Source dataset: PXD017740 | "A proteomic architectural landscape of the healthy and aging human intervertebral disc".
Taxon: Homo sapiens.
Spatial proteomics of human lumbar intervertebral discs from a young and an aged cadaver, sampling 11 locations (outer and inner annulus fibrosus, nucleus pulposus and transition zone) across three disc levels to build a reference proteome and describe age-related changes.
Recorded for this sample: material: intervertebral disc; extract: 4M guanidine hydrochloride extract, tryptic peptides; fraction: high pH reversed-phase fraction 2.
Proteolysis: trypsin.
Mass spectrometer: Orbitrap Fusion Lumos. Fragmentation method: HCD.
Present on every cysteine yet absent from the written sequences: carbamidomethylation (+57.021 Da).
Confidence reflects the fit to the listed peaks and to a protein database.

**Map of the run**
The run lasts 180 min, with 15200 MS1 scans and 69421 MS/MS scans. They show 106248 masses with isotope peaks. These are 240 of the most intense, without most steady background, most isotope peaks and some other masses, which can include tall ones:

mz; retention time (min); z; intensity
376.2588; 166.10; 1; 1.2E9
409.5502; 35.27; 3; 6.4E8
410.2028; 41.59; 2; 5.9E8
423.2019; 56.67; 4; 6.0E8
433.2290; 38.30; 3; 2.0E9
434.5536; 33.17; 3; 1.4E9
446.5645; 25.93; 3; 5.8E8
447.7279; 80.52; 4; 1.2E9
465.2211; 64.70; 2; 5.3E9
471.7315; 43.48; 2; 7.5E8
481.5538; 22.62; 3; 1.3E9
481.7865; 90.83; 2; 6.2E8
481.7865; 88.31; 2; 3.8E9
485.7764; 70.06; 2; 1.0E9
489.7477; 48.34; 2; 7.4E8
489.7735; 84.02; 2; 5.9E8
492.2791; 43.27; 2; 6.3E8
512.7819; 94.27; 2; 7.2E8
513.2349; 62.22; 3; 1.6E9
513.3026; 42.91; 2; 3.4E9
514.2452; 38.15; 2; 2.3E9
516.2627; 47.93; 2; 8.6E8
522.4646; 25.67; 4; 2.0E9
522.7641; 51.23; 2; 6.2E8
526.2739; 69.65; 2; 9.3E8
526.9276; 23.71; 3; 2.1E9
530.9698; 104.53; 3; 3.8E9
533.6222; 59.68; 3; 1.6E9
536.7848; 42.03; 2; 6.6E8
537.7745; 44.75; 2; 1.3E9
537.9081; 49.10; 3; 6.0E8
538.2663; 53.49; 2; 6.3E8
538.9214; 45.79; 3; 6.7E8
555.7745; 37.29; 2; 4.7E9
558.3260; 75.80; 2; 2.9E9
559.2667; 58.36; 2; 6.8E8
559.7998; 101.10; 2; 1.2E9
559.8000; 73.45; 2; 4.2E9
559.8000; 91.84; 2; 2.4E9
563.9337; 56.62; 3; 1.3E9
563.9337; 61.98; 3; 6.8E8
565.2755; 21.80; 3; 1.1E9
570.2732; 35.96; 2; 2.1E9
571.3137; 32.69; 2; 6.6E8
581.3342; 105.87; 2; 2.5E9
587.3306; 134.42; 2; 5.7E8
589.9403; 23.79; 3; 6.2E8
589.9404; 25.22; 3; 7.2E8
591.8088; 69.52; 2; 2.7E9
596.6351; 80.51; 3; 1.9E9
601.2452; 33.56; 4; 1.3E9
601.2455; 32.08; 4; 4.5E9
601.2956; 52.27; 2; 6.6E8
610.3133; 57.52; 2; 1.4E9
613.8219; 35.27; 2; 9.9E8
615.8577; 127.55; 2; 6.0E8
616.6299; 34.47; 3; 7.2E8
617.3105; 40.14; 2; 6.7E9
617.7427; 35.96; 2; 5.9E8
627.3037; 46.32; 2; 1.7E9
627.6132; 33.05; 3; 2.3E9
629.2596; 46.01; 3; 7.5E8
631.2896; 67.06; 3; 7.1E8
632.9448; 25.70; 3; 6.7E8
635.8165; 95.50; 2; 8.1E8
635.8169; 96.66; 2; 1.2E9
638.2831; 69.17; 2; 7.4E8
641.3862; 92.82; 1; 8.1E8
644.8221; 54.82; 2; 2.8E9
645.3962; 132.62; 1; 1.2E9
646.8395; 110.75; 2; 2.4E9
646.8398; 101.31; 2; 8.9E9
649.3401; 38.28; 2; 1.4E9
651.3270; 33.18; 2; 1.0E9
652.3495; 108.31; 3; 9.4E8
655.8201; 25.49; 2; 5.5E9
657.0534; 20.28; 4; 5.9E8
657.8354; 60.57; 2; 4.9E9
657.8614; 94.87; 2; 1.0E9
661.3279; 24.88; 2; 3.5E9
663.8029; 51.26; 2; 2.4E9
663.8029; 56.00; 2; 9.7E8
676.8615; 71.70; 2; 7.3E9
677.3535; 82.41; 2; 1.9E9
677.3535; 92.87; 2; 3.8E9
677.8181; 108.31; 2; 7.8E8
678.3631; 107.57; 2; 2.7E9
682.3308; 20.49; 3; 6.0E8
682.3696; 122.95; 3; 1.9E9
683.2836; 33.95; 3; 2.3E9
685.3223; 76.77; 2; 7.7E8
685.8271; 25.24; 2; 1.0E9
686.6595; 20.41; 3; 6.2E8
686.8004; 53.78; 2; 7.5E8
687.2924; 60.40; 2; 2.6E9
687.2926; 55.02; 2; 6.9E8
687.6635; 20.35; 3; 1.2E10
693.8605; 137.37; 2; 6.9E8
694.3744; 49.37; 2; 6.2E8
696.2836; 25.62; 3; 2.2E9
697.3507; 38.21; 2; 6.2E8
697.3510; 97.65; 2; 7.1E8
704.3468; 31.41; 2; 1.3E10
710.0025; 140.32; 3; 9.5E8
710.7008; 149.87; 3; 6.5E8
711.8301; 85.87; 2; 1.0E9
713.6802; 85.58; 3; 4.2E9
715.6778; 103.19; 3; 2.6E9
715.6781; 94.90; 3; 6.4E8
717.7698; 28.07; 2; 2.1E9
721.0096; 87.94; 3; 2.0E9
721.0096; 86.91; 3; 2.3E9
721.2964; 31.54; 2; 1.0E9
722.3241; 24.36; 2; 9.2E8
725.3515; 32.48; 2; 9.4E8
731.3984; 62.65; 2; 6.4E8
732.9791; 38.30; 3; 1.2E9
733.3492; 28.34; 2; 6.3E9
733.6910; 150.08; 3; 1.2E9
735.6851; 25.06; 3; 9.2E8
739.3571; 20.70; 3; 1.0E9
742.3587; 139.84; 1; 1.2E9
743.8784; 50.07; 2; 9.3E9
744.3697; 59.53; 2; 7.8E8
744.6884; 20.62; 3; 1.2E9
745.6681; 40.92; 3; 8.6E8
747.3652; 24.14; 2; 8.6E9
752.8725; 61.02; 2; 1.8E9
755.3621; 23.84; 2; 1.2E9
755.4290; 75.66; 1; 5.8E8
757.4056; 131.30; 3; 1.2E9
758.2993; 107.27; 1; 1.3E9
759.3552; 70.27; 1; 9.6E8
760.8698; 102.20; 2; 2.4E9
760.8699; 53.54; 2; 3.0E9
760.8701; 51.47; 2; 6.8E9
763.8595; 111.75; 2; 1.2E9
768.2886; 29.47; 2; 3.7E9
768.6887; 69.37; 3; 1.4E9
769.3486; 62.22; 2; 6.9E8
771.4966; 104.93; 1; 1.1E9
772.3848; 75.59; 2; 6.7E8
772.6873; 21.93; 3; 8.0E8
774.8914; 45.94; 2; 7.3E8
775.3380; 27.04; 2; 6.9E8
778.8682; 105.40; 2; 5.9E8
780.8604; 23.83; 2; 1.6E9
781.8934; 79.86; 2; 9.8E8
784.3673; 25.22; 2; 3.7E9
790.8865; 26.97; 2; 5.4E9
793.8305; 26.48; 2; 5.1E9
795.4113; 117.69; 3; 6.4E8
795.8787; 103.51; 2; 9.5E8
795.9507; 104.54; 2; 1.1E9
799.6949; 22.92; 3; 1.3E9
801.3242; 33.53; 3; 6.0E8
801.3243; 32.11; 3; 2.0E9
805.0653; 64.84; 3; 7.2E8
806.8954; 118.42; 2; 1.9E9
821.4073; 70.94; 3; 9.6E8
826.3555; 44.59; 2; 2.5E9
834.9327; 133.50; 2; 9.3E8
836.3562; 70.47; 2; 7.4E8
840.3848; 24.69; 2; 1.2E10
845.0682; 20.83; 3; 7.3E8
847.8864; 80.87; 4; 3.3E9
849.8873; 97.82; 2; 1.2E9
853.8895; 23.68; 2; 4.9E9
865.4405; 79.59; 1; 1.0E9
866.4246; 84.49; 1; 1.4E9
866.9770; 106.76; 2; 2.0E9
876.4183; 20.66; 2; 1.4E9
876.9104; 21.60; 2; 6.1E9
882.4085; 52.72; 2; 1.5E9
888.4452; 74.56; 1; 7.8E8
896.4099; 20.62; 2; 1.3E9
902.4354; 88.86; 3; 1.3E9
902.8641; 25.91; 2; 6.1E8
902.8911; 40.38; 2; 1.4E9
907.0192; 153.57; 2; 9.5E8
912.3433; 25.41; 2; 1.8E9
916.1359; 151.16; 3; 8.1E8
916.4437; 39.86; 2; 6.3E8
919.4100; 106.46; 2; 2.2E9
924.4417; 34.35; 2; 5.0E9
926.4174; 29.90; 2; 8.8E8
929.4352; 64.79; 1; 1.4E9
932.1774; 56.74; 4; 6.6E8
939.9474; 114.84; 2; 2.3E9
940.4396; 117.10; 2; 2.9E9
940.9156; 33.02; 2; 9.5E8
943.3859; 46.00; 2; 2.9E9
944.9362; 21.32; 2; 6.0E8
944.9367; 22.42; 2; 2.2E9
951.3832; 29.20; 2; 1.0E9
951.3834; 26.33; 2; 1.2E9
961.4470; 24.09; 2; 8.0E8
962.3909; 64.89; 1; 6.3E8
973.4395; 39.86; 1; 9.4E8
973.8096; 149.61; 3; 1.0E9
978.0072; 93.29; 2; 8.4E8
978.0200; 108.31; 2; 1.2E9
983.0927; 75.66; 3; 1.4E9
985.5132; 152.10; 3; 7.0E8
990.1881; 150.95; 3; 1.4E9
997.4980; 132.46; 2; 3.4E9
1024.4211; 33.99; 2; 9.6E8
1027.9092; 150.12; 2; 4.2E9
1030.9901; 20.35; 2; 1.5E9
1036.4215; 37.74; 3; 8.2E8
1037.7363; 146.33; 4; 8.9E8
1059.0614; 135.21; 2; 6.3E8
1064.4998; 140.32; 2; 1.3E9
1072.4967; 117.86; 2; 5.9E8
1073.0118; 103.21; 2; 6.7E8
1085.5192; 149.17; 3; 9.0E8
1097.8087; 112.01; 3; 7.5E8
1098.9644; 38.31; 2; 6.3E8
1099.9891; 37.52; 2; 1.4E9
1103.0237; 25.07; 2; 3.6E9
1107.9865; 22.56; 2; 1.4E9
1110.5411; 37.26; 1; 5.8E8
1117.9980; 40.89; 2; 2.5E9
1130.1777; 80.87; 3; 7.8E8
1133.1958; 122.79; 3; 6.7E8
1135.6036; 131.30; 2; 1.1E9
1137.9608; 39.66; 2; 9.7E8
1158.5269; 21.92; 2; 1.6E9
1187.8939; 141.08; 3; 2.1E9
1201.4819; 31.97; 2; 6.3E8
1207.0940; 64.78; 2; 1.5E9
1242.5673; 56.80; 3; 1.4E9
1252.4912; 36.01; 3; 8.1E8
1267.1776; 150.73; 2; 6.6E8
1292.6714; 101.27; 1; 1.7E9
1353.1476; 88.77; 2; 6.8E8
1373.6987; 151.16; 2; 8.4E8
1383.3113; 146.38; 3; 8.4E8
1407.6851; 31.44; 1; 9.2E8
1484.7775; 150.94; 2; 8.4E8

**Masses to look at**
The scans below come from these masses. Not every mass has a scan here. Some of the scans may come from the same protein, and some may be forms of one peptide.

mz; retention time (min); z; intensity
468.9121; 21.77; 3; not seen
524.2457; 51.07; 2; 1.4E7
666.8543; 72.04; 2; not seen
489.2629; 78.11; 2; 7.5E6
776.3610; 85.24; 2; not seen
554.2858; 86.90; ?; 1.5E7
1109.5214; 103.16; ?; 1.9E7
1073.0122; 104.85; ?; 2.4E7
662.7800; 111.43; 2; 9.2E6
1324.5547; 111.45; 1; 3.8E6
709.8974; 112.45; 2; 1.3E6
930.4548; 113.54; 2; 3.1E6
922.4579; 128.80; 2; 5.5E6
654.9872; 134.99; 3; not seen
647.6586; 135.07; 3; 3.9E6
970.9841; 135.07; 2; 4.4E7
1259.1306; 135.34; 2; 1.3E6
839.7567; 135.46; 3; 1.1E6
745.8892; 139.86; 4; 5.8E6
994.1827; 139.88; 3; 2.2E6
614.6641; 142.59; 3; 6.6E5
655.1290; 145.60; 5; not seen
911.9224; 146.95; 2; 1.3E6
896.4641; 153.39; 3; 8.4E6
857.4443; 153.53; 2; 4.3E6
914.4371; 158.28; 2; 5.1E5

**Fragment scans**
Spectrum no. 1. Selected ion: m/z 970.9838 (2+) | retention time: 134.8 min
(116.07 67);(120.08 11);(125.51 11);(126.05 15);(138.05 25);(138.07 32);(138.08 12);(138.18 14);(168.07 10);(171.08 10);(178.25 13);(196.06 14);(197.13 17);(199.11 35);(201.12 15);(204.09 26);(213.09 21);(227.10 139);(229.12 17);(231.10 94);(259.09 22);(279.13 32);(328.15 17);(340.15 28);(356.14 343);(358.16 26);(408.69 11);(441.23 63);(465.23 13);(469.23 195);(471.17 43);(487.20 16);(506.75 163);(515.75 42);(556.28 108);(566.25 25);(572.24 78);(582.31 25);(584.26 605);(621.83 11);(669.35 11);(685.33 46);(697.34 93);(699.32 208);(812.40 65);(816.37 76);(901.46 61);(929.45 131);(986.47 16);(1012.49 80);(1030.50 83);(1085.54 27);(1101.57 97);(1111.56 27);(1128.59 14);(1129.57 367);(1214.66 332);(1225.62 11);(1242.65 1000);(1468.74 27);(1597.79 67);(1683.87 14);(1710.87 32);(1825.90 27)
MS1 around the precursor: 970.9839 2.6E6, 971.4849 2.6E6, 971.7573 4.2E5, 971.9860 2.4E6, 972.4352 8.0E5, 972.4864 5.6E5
Matches:
#1 RGNEDIMITVIPEEIDP (0.99)
Source protein: Serine protease HTRA1 (HTRA1, Q92743)
Ions assigned: y1 at 116.07, int. PE-CO at 199.11, int. TV at 201.12, y2-H2O at 213.09, int. PE at 227.10, int. DI at 229.12, y2 at 231.10, int. EE at 259.09, int. EDI-H2O at 340.15, int. PEE at 356.14, int. EDI at 358.16, b8^2 at 465.23, int. IPEE at 469.23, int. EEID at 487.20, b9-H2O^2 at 506.75, b9^2 at 515.75, b10-H2O^2 at 556.28, b5 at 572.24, y5-H2O at 584.26, b11^2 at 621.83, b6 at 685.33, y6 at 699.32, y7 at 812.40, b7 at 816.37, a8 at 901.46, b8 at 929.45, b9-H2O at 1012.49, b9 at 1030.50, a10 at 1101.57, b10-H2O at 1111.56, b10 at 1129.57, a11 at 1214.66, b11-NH3 at 1225.62, b11 at 1242.65, b13 at 1468.74, b14 at 1597.79, b15 at 1710.87, b16 at 1825.90

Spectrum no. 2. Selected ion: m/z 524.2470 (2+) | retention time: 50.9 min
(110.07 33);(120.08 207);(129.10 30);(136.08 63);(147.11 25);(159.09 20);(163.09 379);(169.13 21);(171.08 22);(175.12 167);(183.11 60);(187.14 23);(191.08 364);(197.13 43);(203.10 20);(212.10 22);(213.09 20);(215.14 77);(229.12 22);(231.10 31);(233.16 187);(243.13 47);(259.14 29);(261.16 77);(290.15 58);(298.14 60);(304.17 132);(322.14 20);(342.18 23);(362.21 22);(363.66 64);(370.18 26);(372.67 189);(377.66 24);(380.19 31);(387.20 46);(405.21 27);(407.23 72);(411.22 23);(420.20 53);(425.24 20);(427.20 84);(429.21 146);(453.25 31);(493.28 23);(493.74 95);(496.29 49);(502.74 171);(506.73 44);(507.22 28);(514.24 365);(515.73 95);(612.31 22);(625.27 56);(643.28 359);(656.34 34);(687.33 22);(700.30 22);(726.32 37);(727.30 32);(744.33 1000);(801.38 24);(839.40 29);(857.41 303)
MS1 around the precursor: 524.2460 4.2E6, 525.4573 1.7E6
Matches:
#1 [+43.0058]-FLTESHDR (0.85)
Source protein: Serine protease HTRA1 (HTRA1, Q92743)
Ions assigned: H immonium at 110.07, F immonium at 120.08, a1 at 163.09, y1 at 175.12, int. LT-CO at 187.14, b1 at 191.08, int. LT-H2O at 197.13, int. TE-CO at 203.10, int. TE-H2O at 213.09, int. LT at 215.14, int. TE at 231.10, y2 at 290.15, b2 at 304.17, y5^2 at 322.14, y6-H2O^2 at 363.66, y6^2 at 372.67, b3-H2O at 387.20, b3 at 405.21, y7-H2O^2 at 420.20, y3 at 427.20, y7^2 at 429.21, y4 at 514.24, precursor-NH3^2 at 515.73, y5-H2O at 625.27, y5 at 643.28, y6-H2O at 726.32, y6-NH3 at 727.30, y6 at 744.33, y7-H2O at 839.40, y7 at 857.41

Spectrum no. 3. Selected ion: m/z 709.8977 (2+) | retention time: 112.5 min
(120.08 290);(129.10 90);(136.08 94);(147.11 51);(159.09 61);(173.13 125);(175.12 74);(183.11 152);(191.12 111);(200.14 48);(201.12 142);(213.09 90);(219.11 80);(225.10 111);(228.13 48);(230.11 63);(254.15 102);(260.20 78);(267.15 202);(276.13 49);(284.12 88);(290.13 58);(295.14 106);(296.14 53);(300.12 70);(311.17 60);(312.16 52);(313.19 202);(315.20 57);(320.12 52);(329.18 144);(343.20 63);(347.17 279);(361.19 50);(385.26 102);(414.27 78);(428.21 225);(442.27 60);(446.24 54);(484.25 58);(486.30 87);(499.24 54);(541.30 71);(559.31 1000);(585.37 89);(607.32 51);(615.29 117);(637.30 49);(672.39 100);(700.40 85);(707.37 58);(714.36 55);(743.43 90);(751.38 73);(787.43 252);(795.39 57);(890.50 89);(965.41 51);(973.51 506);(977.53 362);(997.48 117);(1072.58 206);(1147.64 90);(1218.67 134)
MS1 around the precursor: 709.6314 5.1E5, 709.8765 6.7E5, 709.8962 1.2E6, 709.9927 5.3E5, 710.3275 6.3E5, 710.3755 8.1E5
Matches:
#1 VTAGISFAIPSDKI (0.99)
Source protein: Serine protease HTRA1 (HTRA1, Q92743)
Ions assigned: F immonium at 120.08, a2 at 173.13, b2-H2O at 183.11, b2 at 201.12, int. TAG at 230.11, b3-H2O at 254.15, y2 at 260.20, int. PSD at 300.12, b4-H2O at 311.17, b4 at 329.18, int. TAGI at 343.20, a5 at 414.27, int. PSDK at 428.21, b5 at 442.27, y5-H2O at 541.30, y5 at 559.31, y6 at 672.39, y7 at 743.43, y8 at 890.50, y9 at 977.53, y11 at 1147.64, y12 at 1218.67

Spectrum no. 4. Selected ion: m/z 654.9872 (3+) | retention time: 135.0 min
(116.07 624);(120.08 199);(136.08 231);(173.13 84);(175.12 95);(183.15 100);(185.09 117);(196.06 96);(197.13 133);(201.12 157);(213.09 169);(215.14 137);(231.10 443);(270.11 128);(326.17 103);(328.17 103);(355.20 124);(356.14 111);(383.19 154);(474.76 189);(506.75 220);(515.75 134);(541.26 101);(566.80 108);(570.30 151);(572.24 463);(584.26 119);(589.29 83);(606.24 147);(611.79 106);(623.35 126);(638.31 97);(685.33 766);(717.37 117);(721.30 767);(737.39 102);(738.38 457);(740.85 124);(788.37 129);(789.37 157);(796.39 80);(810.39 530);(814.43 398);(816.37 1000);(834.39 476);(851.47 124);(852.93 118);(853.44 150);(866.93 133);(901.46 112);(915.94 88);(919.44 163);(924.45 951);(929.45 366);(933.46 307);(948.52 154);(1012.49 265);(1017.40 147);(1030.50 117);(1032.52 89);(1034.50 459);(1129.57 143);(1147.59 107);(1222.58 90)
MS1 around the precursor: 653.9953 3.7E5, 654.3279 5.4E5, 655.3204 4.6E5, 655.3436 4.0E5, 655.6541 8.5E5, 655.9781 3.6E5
Compared with scan 1, this peptide measures about 21.99 Da heavier. Shared peaks include scan 1's b6, b7, b8, b9, b9^2, b10, y1 and y2. Moved by the same mass: scan 1's y6 to 721.30, y7 to 834.39.
Matches:
#1 RGNEDIMITVIPEEIDP, carrying a sodium ion in place of a proton (+21.982 Da) at an undetermined site (0.90)
Source protein: Serine protease HTRA1 (HTRA1, Q92743)
Ions assigned: y1 at 116.07, int. TV-CO at 173.13, int. IT-H2O at 197.13, int. TV at 201.12, y2-H2O at 213.09, int. IT at 215.14, y2 at 231.10, y3-H2O at 326.17, b3 at 328.17, b9-H2O^2 at 506.75, b9^2 at 515.75, b5 at 572.24, y5-H2O at 606.24, b6 at 685.33, y6 at 721.30, a7 at 788.37, b14^2 at 810.39, b7 at 816.37, y7 at 834.39, b15^2 at 866.93, a8 at 901.46, b16-NH3^2 at 915.94, b16^2 at 924.45, b8 at 929.45, y8 at 933.46, b9-H2O at 1012.49, b9 at 1030.50, y9 at 1034.50, b10 at 1129.57, y10 at 1147.59

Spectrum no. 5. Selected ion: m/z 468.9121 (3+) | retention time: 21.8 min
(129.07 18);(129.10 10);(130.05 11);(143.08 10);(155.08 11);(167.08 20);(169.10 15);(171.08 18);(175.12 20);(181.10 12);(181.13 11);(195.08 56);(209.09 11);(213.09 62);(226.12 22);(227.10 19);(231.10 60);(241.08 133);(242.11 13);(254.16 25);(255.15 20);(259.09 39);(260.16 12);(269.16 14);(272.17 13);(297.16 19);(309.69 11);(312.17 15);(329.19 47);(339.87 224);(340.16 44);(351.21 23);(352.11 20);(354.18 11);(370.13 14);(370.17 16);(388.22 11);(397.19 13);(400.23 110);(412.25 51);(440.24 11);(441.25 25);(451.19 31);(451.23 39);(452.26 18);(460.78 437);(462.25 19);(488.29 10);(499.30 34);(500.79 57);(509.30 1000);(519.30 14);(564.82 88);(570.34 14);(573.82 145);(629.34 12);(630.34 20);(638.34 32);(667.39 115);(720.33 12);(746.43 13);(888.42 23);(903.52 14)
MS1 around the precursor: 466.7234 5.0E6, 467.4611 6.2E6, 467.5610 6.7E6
Matches:
#1 EEEPPRPAVAGPR (0.99)
Source protein: Carbohydrate sulfotransferase 3 (CHST3, Q7LGC8)
Ions assigned: int. AG at 129.07, int. GP at 155.08, int. PA at 169.10, y1 at 175.12, int. EP-H2O at 209.09, int. AGP at 226.12, int. EP at 227.10, a2 at 231.10, b2-H2O at 241.08, y2-H2O at 254.16, y2-NH3 at 255.15, b2 at 259.09, y2 at 272.17, y3-NH3 at 312.17, y3 at 329.19, y10^3 at 339.87, int. PPR at 351.21, b3-H2O at 370.13, y4 at 400.23, y8^2 at 412.25, y9-NH3^2 at 452.26, y9^2 at 460.78, y5 at 499.30, y10-NH3^2 at 500.79, y10^2 at 509.30, int. PPRPA at 519.30, y11-H2O^2 at 564.82, y6 at 570.34, y11^2 at 573.82, y12-H2O^2 at 629.34, y12^2 at 638.34, y7 at 667.39, b6-H2O at 720.33, b8-H2O at 888.42, y9-NH3 at 903.52

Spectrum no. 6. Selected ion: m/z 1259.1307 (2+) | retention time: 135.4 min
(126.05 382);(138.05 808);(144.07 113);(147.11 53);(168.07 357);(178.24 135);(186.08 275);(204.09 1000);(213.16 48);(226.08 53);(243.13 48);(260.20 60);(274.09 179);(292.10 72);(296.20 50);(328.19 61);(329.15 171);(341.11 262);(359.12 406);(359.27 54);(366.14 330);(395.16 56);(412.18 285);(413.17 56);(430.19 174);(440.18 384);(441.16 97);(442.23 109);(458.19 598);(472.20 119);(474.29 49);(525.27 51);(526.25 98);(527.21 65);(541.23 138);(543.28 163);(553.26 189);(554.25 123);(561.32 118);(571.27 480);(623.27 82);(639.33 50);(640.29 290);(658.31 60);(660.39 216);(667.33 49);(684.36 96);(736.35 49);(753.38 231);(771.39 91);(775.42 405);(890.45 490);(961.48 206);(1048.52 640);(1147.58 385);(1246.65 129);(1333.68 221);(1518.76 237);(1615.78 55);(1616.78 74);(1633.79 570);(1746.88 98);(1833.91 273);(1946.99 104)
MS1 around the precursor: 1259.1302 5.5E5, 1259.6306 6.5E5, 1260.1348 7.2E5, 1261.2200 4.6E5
Matches:
#1 ENDVIISIN[+0.9840]GQSVVSAN[+0.9840]DVSDVIK (0.99)
Source protein: Serine protease HTRA1 (HTRA1, Q92743)
Ions assigned: y1 at 147.11, int. VI at 213.16, b2-H2O at 226.08, y2 at 260.20, int. DVI at 328.19, int. NDV at 329.15, b3-H2O at 341.11, b3 at 359.12, y3 at 359.27, a4 at 430.19, b4-H2O at 440.18, b4-NH3 at 441.16, int. NDVI at 442.23, b4 at 458.19, y4 at 474.29, a5 at 543.28, b5-H2O at 553.26, b5-NH3 at 554.25, y5 at 561.32, b5 at 571.27, y6 at 660.39, b6-NH3 at 667.33, b6 at 684.36, b7-H2O at 753.38, b7 at 771.39, y7 at 775.42, y8 at 890.45, y9 at 961.48, y10 at 1048.52, y11 at 1147.58, y12 at 1246.65, y13 at 1333.68, y15 at 1518.76, y16-H2O at 1615.78, y16-NH3 at 1616.78, y16 at 1633.79, y17 at 1746.88, y18 at 1833.91, y19 at 1946.99

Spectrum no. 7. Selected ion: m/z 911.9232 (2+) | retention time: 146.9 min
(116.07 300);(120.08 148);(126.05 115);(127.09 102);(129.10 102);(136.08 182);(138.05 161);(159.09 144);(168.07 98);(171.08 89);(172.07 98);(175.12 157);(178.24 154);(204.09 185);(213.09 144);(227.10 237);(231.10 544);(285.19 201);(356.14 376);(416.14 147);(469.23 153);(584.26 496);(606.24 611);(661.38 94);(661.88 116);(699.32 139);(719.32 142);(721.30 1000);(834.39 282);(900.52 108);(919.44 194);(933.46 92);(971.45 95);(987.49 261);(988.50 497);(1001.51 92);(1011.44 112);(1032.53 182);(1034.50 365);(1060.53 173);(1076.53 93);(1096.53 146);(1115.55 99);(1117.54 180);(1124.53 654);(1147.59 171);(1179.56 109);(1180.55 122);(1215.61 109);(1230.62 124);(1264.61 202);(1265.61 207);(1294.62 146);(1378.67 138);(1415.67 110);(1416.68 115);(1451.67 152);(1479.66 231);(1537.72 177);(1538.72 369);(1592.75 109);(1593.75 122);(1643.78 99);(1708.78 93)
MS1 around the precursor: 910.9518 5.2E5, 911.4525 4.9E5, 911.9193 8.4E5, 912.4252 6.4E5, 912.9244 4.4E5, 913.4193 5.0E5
Relative to scan 4, the neutral mass is about 140.11 Da lighter. Shared peaks include scan 4's y1, y2, y6, y7, y8, y9 and y10.
Matches:
#1 GNEDIM[+15.9949]ITVIPEEIDP + a sodium ion in place of a proton (+21.982 Da) (site open) (0.90)
Source protein: Serine protease HTRA1 (HTRA1, Q92743)
Ions assigned: y1 at 116.07, b2 at 172.07, y2-H2O at 213.09, y2 at 231.10, b4 at 416.14, y5-H2O at 606.24, y6 at 721.30, y7 at 834.39, y8 at 933.46, b9-H2O at 971.45, y9 at 1034.50, y10 at 1147.59, y11-CH4SO at 1230.62, y11 at 1294.62, b13-CH4SO at 1415.67, b13-CH4SO iso1 at 1416.68, a13 at 1451.67, b13 at 1479.66, b14 at 1592.75, b14 iso1 at 1593.75, b15-CH4SO at 1643.78

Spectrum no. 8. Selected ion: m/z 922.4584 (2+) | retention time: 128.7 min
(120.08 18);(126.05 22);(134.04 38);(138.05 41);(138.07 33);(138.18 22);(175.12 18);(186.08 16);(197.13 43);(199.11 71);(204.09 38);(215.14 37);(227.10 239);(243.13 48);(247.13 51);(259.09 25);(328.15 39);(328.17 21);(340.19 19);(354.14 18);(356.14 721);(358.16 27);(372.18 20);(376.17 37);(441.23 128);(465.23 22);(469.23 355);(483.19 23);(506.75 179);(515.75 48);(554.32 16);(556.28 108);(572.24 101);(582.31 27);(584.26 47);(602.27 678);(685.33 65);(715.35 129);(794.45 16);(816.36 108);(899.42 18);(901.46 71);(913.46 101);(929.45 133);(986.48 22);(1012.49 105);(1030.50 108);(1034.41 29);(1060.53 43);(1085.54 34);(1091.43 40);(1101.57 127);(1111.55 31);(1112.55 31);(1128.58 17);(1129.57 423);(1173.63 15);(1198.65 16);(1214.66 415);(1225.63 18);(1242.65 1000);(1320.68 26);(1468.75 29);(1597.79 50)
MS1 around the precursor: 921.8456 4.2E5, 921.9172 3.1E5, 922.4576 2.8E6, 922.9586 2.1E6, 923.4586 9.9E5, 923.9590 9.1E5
Against scan 1, this peptide measures about 97.05 Da lighter. Shared peaks include scan 1's b8, b8^2, b9, b9^2, b10, b11, b13 and b14. Moved by the same mass: that scan's y2 to 134.04 (y1 here), y6 to 602.27 (y5 here), y7 to 715.35 (y6 here).
Matches:
#1 RGNEDIMITVIPEEID (0.99)
Source protein: Serine protease HTRA1 (HTRA1, Q92743)
Ions assigned: y1 at 134.04, int. IT-H2O at 197.13, int. PE-CO at 199.11, int. IT at 215.14, int. PE at 227.10, int. EI at 243.13, y2 at 247.13, int. EE at 259.09, b3 at 328.17, int. IPE at 340.19, int. PEE at 356.14, y3-H2O at 358.16, int. EEI at 372.18, y3 at 376.17, b8^2 at 465.23, int. IPEE at 469.23, b9-H2O^2 at 506.75, b9^2 at 515.75, b10-H2O^2 at 556.28, b5 at 572.24, y5-H2O at 584.26, y5 at 602.27, b6 at 685.33, y6 at 715.35, b7 at 816.36, a8 at 901.46, b8 at 929.45, b9-H2O at 1012.49, b9 at 1030.50, a10 at 1101.57, b10-H2O at 1111.55, b10-H2O iso1 at 1112.55, b10 at 1129.57, a11 at 1214.66, b11-NH3 at 1225.63, b11 at 1242.65, b13 at 1468.75, b14 at 1597.79

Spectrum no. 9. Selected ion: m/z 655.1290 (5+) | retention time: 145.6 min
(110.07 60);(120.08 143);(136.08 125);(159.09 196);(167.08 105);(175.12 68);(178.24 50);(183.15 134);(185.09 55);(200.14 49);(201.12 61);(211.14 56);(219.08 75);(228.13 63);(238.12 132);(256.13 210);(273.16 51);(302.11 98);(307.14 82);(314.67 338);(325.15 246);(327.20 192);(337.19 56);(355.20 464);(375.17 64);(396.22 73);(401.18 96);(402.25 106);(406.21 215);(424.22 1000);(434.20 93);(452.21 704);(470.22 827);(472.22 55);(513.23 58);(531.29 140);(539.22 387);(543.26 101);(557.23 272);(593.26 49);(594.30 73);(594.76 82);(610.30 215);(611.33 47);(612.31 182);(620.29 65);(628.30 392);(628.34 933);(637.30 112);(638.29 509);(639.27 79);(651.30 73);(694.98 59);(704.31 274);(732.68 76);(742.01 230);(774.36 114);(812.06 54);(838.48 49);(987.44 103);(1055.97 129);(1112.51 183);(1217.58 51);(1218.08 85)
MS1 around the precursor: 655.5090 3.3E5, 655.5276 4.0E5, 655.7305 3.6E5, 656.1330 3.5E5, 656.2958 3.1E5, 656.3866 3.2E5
Matches:
#1 DMYDLHHLYLTDNNLDHIPLPLPENLR (0.99)
Source protein: Epiphycan (EPYC, Q99645)
Ions assigned: H immonium at 110.07, Y immonium at 136.08, y1 at 175.12, a2 at 219.08, y5^2 at 314.67, y3 at 402.25, b8^2 at 513.23, y4 at 531.29, b9^2 at 594.76, b15^3 at 620.29, y5 at 628.34, b10^2 at 651.30, b17^3 at 704.31, b18^3 at 742.01, b19^3 at 774.36, b20^3 at 812.06, y7 at 838.48, b16^2 at 987.44, b17^2 at 1055.97, b18^2 at 1112.51, b20^2 at 1217.58, b20^2 iso1 at 1218.08

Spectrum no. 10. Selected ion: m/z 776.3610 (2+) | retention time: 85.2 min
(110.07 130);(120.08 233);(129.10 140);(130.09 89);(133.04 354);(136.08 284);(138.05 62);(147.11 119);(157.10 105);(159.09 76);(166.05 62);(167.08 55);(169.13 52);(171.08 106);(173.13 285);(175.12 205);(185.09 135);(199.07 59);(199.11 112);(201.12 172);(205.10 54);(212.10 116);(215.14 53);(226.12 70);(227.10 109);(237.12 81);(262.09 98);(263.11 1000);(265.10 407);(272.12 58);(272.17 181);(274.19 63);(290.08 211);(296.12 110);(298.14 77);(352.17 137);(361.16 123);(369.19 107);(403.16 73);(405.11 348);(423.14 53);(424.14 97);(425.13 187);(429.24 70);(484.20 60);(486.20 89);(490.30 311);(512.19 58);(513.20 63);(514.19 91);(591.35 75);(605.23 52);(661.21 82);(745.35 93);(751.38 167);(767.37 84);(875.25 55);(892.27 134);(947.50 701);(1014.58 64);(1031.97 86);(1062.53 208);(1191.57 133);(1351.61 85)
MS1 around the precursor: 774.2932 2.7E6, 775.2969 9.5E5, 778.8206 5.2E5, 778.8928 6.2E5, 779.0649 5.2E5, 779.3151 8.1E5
Matches:
#1 SLCEDPVCTPFVK (0.99)
Source protein: Carbohydrate sulfotransferase 3 (CHST3, Q7LGC8)
Ions assigned: F immonium at 120.08, y1-H2O at 129.10, y1-NH3 at 130.09, C(cam) immonium at 133.04, y1 at 147.11, a2 at 173.13, b2 at 201.12, b3 at 361.16, int. LCE at 403.16, int. CED at 405.11, y4 at 490.30, y5 at 591.35, b5 at 605.23, y6 at 751.38, y8 at 947.50, y9 at 1062.53, y10 at 1191.57, y11 at 1351.61

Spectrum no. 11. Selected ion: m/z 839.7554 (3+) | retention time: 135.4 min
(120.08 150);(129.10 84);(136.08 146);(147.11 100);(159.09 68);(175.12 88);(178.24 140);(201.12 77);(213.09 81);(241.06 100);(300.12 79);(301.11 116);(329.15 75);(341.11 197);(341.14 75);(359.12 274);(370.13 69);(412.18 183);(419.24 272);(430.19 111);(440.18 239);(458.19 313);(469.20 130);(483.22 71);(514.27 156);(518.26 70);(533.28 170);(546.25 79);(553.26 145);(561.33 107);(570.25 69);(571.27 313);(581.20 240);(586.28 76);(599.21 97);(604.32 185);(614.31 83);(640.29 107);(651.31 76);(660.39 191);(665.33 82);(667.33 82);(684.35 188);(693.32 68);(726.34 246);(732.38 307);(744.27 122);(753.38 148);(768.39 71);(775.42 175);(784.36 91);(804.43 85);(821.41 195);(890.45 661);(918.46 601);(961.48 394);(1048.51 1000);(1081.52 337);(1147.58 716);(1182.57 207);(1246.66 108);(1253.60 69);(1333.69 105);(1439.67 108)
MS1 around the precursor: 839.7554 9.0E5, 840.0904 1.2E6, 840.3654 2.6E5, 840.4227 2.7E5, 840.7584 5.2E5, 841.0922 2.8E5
The same neutral mass as scan 6, at another charge and at about the same time. Shared peaks include scan 6's y6, y7, y8, y9, y10, y11, y12 and y13.
Matches:
#1 ENDVIISIN[+0.9840]GQSVVSAN[+0.9840]DVSDVIK (0.90)
Source protein: Serine protease HTRA1 (HTRA1, Q92743)
Ions assigned: y1-H2O at 129.10, y1 at 147.11, int. IS at 201.12, int. N[+0.9840]GQ at 301.11, int. NDV at 329.15, b3-H2O at 341.11, b3 at 359.12, a4 at 430.19, b4-H2O at 440.18, b4 at 458.19, b5-H2O at 553.26, y5 at 561.33, b5 at 571.27, y6 at 660.39, b6 at 684.35, b7-H2O at 753.38, y7 at 775.42, y8 at 890.45, y9 at 961.48, y10 at 1048.51, y11 at 1147.58, y12 at 1246.66, b12-H2O at 1253.60, y13 at 1333.69

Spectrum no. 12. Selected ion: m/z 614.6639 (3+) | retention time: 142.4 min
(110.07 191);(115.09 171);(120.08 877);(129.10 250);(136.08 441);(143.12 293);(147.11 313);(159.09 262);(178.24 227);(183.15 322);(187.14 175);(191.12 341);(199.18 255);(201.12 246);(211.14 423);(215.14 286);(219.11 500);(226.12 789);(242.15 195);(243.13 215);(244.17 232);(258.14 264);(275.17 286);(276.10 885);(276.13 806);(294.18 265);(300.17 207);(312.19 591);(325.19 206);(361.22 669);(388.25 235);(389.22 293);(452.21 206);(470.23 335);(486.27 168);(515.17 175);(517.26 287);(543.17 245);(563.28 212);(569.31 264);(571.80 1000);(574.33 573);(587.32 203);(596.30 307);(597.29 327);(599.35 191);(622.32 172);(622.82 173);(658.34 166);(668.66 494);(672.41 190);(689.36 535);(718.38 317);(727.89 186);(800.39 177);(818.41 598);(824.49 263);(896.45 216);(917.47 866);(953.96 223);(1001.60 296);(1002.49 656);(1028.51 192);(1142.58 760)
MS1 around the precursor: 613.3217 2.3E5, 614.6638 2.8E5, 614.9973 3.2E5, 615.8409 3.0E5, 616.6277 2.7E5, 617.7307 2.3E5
Matches:
#1 FAGIPLTPQVEDWIQK (0.99)
Source protein: Carbohydrate sulfotransferase 3 (CHST3, Q7LGC8)
Ions assigned: F immonium at 120.08, y1-H2O at 129.10, y1 at 147.11, W immonium at 159.09, int. IP-CO at 183.15, int. LT-CO at 187.14, a2 at 191.12, int. IP at 211.14, int. LT at 215.14, b2 at 219.11, int. PQ at 226.12, int. IQ at 242.15, y2-NH3 at 258.14, y2 at 275.17, b3 at 276.13, int. PLT-H2O at 294.18, int. WI at 300.17, int. PLT at 312.19, int. PQV at 325.19, a4 at 361.22, y3 at 388.25, b4 at 389.22, b5 at 486.27, y9-NH3^2 at 563.28, y9^2 at 571.80, y4 at 574.33, b6 at 599.35, y10^2 at 622.32, y10^2 iso1 at 622.82, y5 at 689.36, y12-H2O^2 at 718.38, y6-H2O at 800.39, y6 at 818.41, y7 at 917.47, y8-NH3 at 1028.51, y9 at 1142.58

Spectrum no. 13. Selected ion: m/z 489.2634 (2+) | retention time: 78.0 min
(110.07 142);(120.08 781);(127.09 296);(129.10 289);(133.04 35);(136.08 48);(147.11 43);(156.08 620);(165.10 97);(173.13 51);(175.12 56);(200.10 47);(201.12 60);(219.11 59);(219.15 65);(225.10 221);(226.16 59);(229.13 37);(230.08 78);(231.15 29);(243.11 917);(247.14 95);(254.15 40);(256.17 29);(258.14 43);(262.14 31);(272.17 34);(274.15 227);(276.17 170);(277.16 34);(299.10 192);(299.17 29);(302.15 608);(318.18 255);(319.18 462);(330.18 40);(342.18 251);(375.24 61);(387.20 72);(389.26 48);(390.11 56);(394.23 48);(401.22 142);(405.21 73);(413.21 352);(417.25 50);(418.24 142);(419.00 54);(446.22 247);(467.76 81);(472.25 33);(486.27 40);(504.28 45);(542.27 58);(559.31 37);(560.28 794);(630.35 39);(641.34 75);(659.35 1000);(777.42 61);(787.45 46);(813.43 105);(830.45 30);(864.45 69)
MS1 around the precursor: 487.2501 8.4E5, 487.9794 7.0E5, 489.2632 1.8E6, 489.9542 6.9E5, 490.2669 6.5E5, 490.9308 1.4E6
Matches:
#1 ISFAIPSDK (0.90)
Source protein: Serine protease HTRA1 (HTRA1, Q92743)
Ions assigned: F immonium at 120.08, y1-H2O at 129.10, y1 at 147.11, a2 at 173.13, b2 at 201.12, y2 at 262.14, b3-H2O at 330.18, b4-H2O at 401.22, y4 at 446.22, y5 at 559.31, y6 at 630.35, y7 at 777.42, y8 at 864.45

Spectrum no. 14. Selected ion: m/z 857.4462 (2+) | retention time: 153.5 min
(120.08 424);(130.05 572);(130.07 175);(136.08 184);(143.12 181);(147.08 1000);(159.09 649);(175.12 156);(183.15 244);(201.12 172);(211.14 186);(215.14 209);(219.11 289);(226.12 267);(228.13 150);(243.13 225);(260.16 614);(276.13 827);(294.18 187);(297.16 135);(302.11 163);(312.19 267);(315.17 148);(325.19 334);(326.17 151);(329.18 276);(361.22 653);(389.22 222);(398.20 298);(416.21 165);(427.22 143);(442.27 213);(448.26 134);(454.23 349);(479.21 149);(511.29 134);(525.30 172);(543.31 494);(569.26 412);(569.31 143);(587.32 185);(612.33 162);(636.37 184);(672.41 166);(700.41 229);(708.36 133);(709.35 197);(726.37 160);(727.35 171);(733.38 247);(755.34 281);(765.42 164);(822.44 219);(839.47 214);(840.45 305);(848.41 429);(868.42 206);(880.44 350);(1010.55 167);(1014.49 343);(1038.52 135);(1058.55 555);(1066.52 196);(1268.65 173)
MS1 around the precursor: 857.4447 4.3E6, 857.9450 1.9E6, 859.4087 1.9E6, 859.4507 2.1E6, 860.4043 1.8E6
Compared with scan 12, the neutral mass is about 128.09 Da lighter. Recurring here: that scan's b2, b3 and b4. Shifted by that mass: scan 12's y2 to 147.08 (y1 here), y3 to 260.16 (y2 here), y9 to 1014.49 (y8 here).
Matches:
#1 FAGIPLTPQVEDWIQ (0.98)
Source protein: Carbohydrate sulfotransferase 3 (CHST3, Q7LGC8)
Ions assigned: F immonium at 120.08, y1-NH3 at 130.05, y1 at 147.08, W immonium at 159.09, b2 at 219.11, y2-NH3 at 243.13, y2 at 260.16, b3 at 276.13, int. PLT-H2O at 294.18, int. PLT at 312.19, int. PQV at 325.19, a4 at 361.22, b4 at 389.22, int. PQVE at 454.23, int. PQVED at 569.26, int. PLTPQV at 636.37, a7 at 672.41, b7 at 700.41, int. PQVEDW at 755.34, y8 at 1014.49, b12 at 1268.65

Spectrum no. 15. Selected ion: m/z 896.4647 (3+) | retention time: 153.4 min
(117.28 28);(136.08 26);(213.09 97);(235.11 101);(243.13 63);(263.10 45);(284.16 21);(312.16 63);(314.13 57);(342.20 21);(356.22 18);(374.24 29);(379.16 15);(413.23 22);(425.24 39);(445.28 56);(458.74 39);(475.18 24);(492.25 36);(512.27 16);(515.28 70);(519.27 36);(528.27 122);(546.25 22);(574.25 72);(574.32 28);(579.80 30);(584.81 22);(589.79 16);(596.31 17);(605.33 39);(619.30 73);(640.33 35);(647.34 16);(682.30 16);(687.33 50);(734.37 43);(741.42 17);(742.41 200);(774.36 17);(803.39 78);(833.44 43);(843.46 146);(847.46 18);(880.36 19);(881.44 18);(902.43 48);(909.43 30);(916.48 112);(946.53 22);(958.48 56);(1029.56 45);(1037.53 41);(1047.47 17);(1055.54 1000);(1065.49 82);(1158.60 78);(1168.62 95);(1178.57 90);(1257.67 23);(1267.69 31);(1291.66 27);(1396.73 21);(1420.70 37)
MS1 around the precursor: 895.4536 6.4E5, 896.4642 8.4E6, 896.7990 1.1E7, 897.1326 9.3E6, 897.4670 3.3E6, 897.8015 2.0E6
Matches:
#1 DFPDVISGAYIIEVIPDTPAEAGGLK (0.99)
Source protein: Serine protease HTRA1 (HTRA1, Q92743)
Ions assigned: Y immonium at 136.08, int. PD at 213.09, a2 at 235.11, int. IE at 243.13, b2 at 263.10, int. PDV at 312.16, int. PDT at 314.13, int. IEV at 342.20, int. IIE at 356.22, y4 at 374.24, int. SGAY at 379.16, y9-H2O^2 at 413.23, int. PDVI at 425.24, y5 at 445.28, b4 at 475.18, int. PDVIS at 512.27, y11-H2O^2 at 519.27, y11^2 at 528.27, a5 at 546.25, b5 at 574.25, y6 at 574.32, y12^2 at 584.81, b6 at 687.33, y8 at 742.41, b7 at 774.36, y9 at 843.46, b9 at 902.43, y10 at 958.48, y11-H2O at 1037.53, b10-H2O at 1047.47, y11 at 1055.54, b10 at 1065.49, y12 at 1168.62, b11 at 1178.57, y13 at 1267.69, b12 at 1291.66, y14 at 1396.73, b13 at 1420.70

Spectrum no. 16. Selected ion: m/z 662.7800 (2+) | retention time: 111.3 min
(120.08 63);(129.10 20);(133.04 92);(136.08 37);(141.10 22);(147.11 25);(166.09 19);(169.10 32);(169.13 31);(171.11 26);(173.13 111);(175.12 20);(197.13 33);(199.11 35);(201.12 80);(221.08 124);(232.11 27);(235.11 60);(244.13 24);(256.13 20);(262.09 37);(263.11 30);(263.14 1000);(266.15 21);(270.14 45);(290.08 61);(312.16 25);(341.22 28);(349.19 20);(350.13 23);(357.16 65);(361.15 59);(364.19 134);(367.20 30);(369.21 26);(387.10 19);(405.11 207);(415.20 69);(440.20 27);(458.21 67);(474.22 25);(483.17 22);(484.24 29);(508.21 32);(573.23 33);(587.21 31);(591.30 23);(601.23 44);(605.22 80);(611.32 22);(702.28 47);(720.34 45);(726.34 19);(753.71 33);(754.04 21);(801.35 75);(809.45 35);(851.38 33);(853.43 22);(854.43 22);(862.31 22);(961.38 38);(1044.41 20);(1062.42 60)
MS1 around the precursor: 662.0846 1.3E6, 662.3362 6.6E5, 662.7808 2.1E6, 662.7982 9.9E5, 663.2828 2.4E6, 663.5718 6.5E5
Compared with scan 10, the neutral mass is about 227.16 Da lighter. Shared peaks include that scan's b2, b3 and b5. Moved by the same mass: that scan's y4 to 263.14 (y2 here), y5 to 364.19 (y3 here), y8 to 720.34 (y6 here).
Matches:
#1 SLCEDPVCTPF (0.99)
Source protein: Carbohydrate sulfotransferase 3 (CHST3, Q7LGC8)
Ions assigned: F immonium at 120.08, C(cam) immonium at 133.04, y1 at 166.09, int. PV-CO at 169.13, int. TP-CO at 171.11, a2 at 173.13, int. PV at 197.13, int. TP at 199.11, b2 at 201.12, int. CT at 262.09, y2 at 263.14, int. CE at 290.08, int. DPV at 312.16, int. PVC at 357.16, b3 at 361.15, y3 at 364.19, int. CED-H2O at 387.10, int. CED at 405.11, int. PVCT at 458.21, b5-H2O at 587.21, b5 at 605.22, b6 at 702.28, y6 at 720.34, b7 at 801.35, b8 at 961.38, b9-H2O at 1044.41, b9 at 1062.42

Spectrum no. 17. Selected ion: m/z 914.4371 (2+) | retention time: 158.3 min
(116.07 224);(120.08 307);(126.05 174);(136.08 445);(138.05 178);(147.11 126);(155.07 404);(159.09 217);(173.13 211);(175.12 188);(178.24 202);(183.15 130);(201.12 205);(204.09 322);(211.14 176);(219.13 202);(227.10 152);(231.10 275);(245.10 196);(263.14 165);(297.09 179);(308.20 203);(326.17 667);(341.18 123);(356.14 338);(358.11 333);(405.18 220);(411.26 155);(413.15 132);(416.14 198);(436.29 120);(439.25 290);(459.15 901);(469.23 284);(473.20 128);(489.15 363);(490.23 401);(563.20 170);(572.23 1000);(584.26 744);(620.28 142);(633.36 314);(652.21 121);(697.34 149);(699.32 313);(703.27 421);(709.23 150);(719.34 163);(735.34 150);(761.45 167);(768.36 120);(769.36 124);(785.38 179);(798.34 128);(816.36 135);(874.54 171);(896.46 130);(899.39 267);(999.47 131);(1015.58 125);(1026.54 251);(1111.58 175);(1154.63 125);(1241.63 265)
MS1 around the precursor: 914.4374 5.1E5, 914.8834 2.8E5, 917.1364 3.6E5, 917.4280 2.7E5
Matches:
#1 [+43.0058]-GNEDIMITVIPEEIDP (0.40)
Source protein: Serine protease HTRA1 (HTRA1, Q92743), if the peptide is right
Ions assigned: y1 at 116.07, y2 at 231.10, y3-H2O at 326.17, int. PEE at 356.14, int. TVIP at 411.26, int. VIPE at 439.25, b4 at 459.15, int. IPEE at 469.23, b5 at 572.23, y5-H2O at 584.26, y6 at 699.32, b6 at 703.27, b7-H2O at 798.34, b7 at 816.36, b8-H2O at 899.39

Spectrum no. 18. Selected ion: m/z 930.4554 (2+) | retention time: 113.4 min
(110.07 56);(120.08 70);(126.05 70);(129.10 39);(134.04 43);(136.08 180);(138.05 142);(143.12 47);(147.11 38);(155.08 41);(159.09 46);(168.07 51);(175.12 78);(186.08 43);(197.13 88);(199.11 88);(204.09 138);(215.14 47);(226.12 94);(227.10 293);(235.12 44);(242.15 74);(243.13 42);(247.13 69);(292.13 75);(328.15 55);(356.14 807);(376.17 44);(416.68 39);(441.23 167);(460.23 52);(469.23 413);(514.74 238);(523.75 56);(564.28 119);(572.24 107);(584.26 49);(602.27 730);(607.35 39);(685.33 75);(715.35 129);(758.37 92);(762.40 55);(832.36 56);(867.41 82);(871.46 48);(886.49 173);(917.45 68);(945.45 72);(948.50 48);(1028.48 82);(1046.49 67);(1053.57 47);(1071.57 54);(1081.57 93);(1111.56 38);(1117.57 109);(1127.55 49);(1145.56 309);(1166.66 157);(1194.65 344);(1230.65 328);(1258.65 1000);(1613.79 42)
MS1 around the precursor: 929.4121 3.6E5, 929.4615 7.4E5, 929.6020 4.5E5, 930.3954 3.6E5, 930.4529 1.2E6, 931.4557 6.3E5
Relative to scan 8, this peptide measures about 15.99 Da heavier. The peaks in common include that scan's b5, b6, y1, y2, y3, y5 and y6. Moved by the same mass, divided by the ion's charge: scan 8's b7 to 832.36, b8 to 945.45, b9 to 1046.49, b9^2 to 523.75, b10 to 1145.56.
Matches:
#1 RGNEDIM[+15.9949]ITVIPEEID (0.99)
Source protein: Serine protease HTRA1 (HTRA1, Q92743)
Ions assigned: y1 at 134.04, y2 at 247.13, int. PEE at 356.14, y3 at 376.17, int. IPEE at 469.23, b9-H2O^2 at 514.74, b9^2 at 523.75, b10-H2O^2 at 564.28, b5 at 572.24, y5-H2O at 584.26, y5 at 602.27, b6 at 685.33, y6 at 715.35, b7 at 832.36, a8 at 917.45, b8 at 945.45, b9-H2O at 1028.48, b9 at 1046.49, b10-CH4SO at 1081.57, a10 at 1117.57, b10-H2O at 1127.55, b10 at 1145.56, b11-CH4SO at 1194.65, a11 at 1230.65, b11 at 1258.65, b14 at 1613.79

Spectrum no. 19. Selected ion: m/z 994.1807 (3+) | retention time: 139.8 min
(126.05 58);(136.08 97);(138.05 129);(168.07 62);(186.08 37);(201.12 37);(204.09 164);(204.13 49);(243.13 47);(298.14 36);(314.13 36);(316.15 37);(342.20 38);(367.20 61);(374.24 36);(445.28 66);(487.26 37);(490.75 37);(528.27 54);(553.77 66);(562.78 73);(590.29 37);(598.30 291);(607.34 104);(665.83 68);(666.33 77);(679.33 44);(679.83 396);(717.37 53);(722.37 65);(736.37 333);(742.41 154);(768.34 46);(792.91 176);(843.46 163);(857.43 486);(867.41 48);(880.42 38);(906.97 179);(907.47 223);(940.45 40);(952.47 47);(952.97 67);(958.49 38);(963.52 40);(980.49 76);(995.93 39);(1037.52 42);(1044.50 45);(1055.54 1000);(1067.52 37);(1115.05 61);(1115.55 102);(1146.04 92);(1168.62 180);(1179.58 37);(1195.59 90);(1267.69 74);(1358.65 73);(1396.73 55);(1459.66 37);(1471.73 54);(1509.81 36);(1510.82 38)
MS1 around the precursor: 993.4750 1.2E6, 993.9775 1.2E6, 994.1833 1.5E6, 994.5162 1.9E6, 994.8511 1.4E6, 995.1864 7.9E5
Relative to scan 15, the neutral mass is about 293.15 Da heavier. The peaks in common include that scan's y8, y9, y10, y11, y11^2, y12, y13 and y14. Shifted by that mass: scan 15's b4 to 768.34 (b6 here), b5 to 867.41 (b7 here), b6 to 980.49 (b8 here), b7 to 1067.52 (b9 here), b9 to 1195.59 (b11 here).
Matches:
#1 HRDFPDVISGAYIIEVIPDTPAEAGGLK (0.99)
Source protein: Serine protease HTRA1 (HTRA1, Q92743)
Ions assigned: Y immonium at 136.08, int. IS at 201.12, int. IE at 243.13, int. PAE at 298.14, int. PDT at 314.13, int. IEV at 342.20, y4 at 374.24, y5 at 445.28, b8^2 at 490.75, y11^2 at 528.27, b10-H2O^2 at 553.77, b10^2 at 562.78, b11^2 at 598.30, b12^2 at 679.83, b13^2 at 736.37, y8 at 742.41, b6 at 768.34, b14^2 at 792.91, y9 at 843.46, b15^2 at 857.43, b7 at 867.41, b16^2 at 906.97, b16^2 iso1 at 907.47, y10 at 958.49, b17^2 at 963.52, b8 at 980.49, y11-H2O at 1037.52, y11 at 1055.54, b9 at 1067.52, y12 at 1168.62, b11 at 1195.59, y13 at 1267.69, b12 at 1358.65, y14 at 1396.73, b13 at 1471.73, y15 at 1509.81, y15 iso1 at 1510.82

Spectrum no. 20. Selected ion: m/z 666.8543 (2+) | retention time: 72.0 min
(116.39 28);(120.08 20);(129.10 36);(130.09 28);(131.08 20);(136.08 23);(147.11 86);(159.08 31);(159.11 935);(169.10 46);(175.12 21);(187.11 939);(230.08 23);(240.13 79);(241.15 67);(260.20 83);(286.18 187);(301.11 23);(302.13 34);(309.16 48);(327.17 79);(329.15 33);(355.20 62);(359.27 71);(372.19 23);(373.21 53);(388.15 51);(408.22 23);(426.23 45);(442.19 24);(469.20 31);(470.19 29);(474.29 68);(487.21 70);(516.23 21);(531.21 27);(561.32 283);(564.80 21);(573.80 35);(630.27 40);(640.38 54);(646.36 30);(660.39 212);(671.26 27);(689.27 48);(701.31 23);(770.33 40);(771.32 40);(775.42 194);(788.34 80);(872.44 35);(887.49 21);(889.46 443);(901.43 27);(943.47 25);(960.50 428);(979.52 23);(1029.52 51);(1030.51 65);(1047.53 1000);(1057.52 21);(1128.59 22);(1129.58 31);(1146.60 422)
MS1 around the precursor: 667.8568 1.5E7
Compared with scan 11, this peptide measures about 1184.55 Da lighter. Shared peaks include that scan's y1, y5, y6 and y7.
Matches:
#1 SVVSANDVSDVIK (0.99)
Source protein: Serine protease HTRA1 (HTRA1, Q92743)
Ions assigned: y1-H2O at 129.10, y1-NH3 at 130.09, int. SA-CO at 131.08, y1 at 147.11, int. SA at 159.08, a2 at 159.11, b2-H2O at 169.10, b2 at 187.11, int. ND at 230.08, y2 at 260.20, b3 at 286.18, int. AND at 301.11, int. DVS at 302.13, int. NDV at 329.15, b4-H2O at 355.20, y3 at 359.27, int. VSAN at 372.19, b4 at 373.21, int. SAND at 388.15, b5-H2O at 426.23, y4 at 474.29, y5 at 561.32, y11-H2O^2 at 564.80, y11^2 at 573.80, y6 at 660.39, y7 at 775.42, y8-NH3 at 872.44, y8 at 889.46, y9-NH3 at 943.47, y9 at 960.50, y10-H2O at 1029.52, y10-NH3 at 1030.51, y10 at 1047.53, y11-H2O at 1128.59, y11-NH3 at 1129.58, y11 at 1146.60

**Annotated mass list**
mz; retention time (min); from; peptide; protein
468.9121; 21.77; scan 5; EEEPPRPAVAGPR; CHST3
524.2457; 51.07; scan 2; [+43.0058]-FLTESHDR; HTRA1
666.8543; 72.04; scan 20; SVVSANDVSDVIK; HTRA1
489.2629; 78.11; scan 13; ISFAIPSDK; HTRA1
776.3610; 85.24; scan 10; SLCEDPVCTPFVK; CHST3
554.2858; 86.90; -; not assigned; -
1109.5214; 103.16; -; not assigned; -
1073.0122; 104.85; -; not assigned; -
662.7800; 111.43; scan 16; SLCEDPVCTPF; CHST3
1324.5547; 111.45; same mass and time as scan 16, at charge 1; SLCEDPVCTPF; CHST3
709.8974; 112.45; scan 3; VTAGISFAIPSDKI; HTRA1
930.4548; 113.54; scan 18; RGNEDIM[+15.9949]ITVIPEEID; HTRA1
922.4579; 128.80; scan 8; RGNEDIMITVIPEEID; HTRA1
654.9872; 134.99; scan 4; RGNEDIMITVIPEEIDP plus a sodium ion in place of a proton (+21.982 Da), site not determined; HTRA1
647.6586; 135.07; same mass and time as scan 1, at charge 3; RGNEDIMITVIPEEIDP; HTRA1
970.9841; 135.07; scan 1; RGNEDIMITVIPEEIDP; HTRA1
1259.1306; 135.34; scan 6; ENDVIISIN[+0.9840]GQSVVSAN[+0.9840]DVSDVIK; HTRA1
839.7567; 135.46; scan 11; ENDVIISIN[+0.9840]GQSVVSAN[+0.9840]DVSDVIK; HTRA1
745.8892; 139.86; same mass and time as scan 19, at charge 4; HRDFPDVISGAYIIEVIPDTPAEAGGLK; HTRA1
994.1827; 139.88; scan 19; HRDFPDVISGAYIIEVIPDTPAEAGGLK; HTRA1
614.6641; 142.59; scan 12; FAGIPLTPQVEDWIQK; CHST3
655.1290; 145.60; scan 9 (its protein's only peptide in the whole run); DMYDLHHLYLTDNNLDHIPLPLPENLR; EPYC (rests on one peptide)
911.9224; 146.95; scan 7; GNEDIM[+15.9949]ITVIPEEIDP with a sodium ion in place of a proton (+21.982 Da); the site is not settled; HTRA1
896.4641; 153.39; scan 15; DFPDVISGAYIIEVIPDTPAEAGGLK; HTRA1
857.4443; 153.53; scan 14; FAGIPLTPQVEDWIQ; CHST3
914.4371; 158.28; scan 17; [+43.0058]-GNEDIMITVIPEEIDP (only a guess); HTRA1, if the peptide is right

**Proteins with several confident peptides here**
- Scans 1, 2, 3, 4, 6, 7, 8, 11, 13, 15, 18, 19 and 20: 10 peptides of Serine protease HTRA1 (HTRA1, Q92743). These scans cover residues 347-360, 363-370, 402-453 and 464-480 of its 480 residues. Scan 17 may belong here too.
- Scans 5, 10, 12, 14 and 16: 5 peptides of Carbohydrate sulfotransferase 3 (CHST3, Q7LGC8). These scans cover residues 120-132, 227-239 and 388-403 of its 479 residues.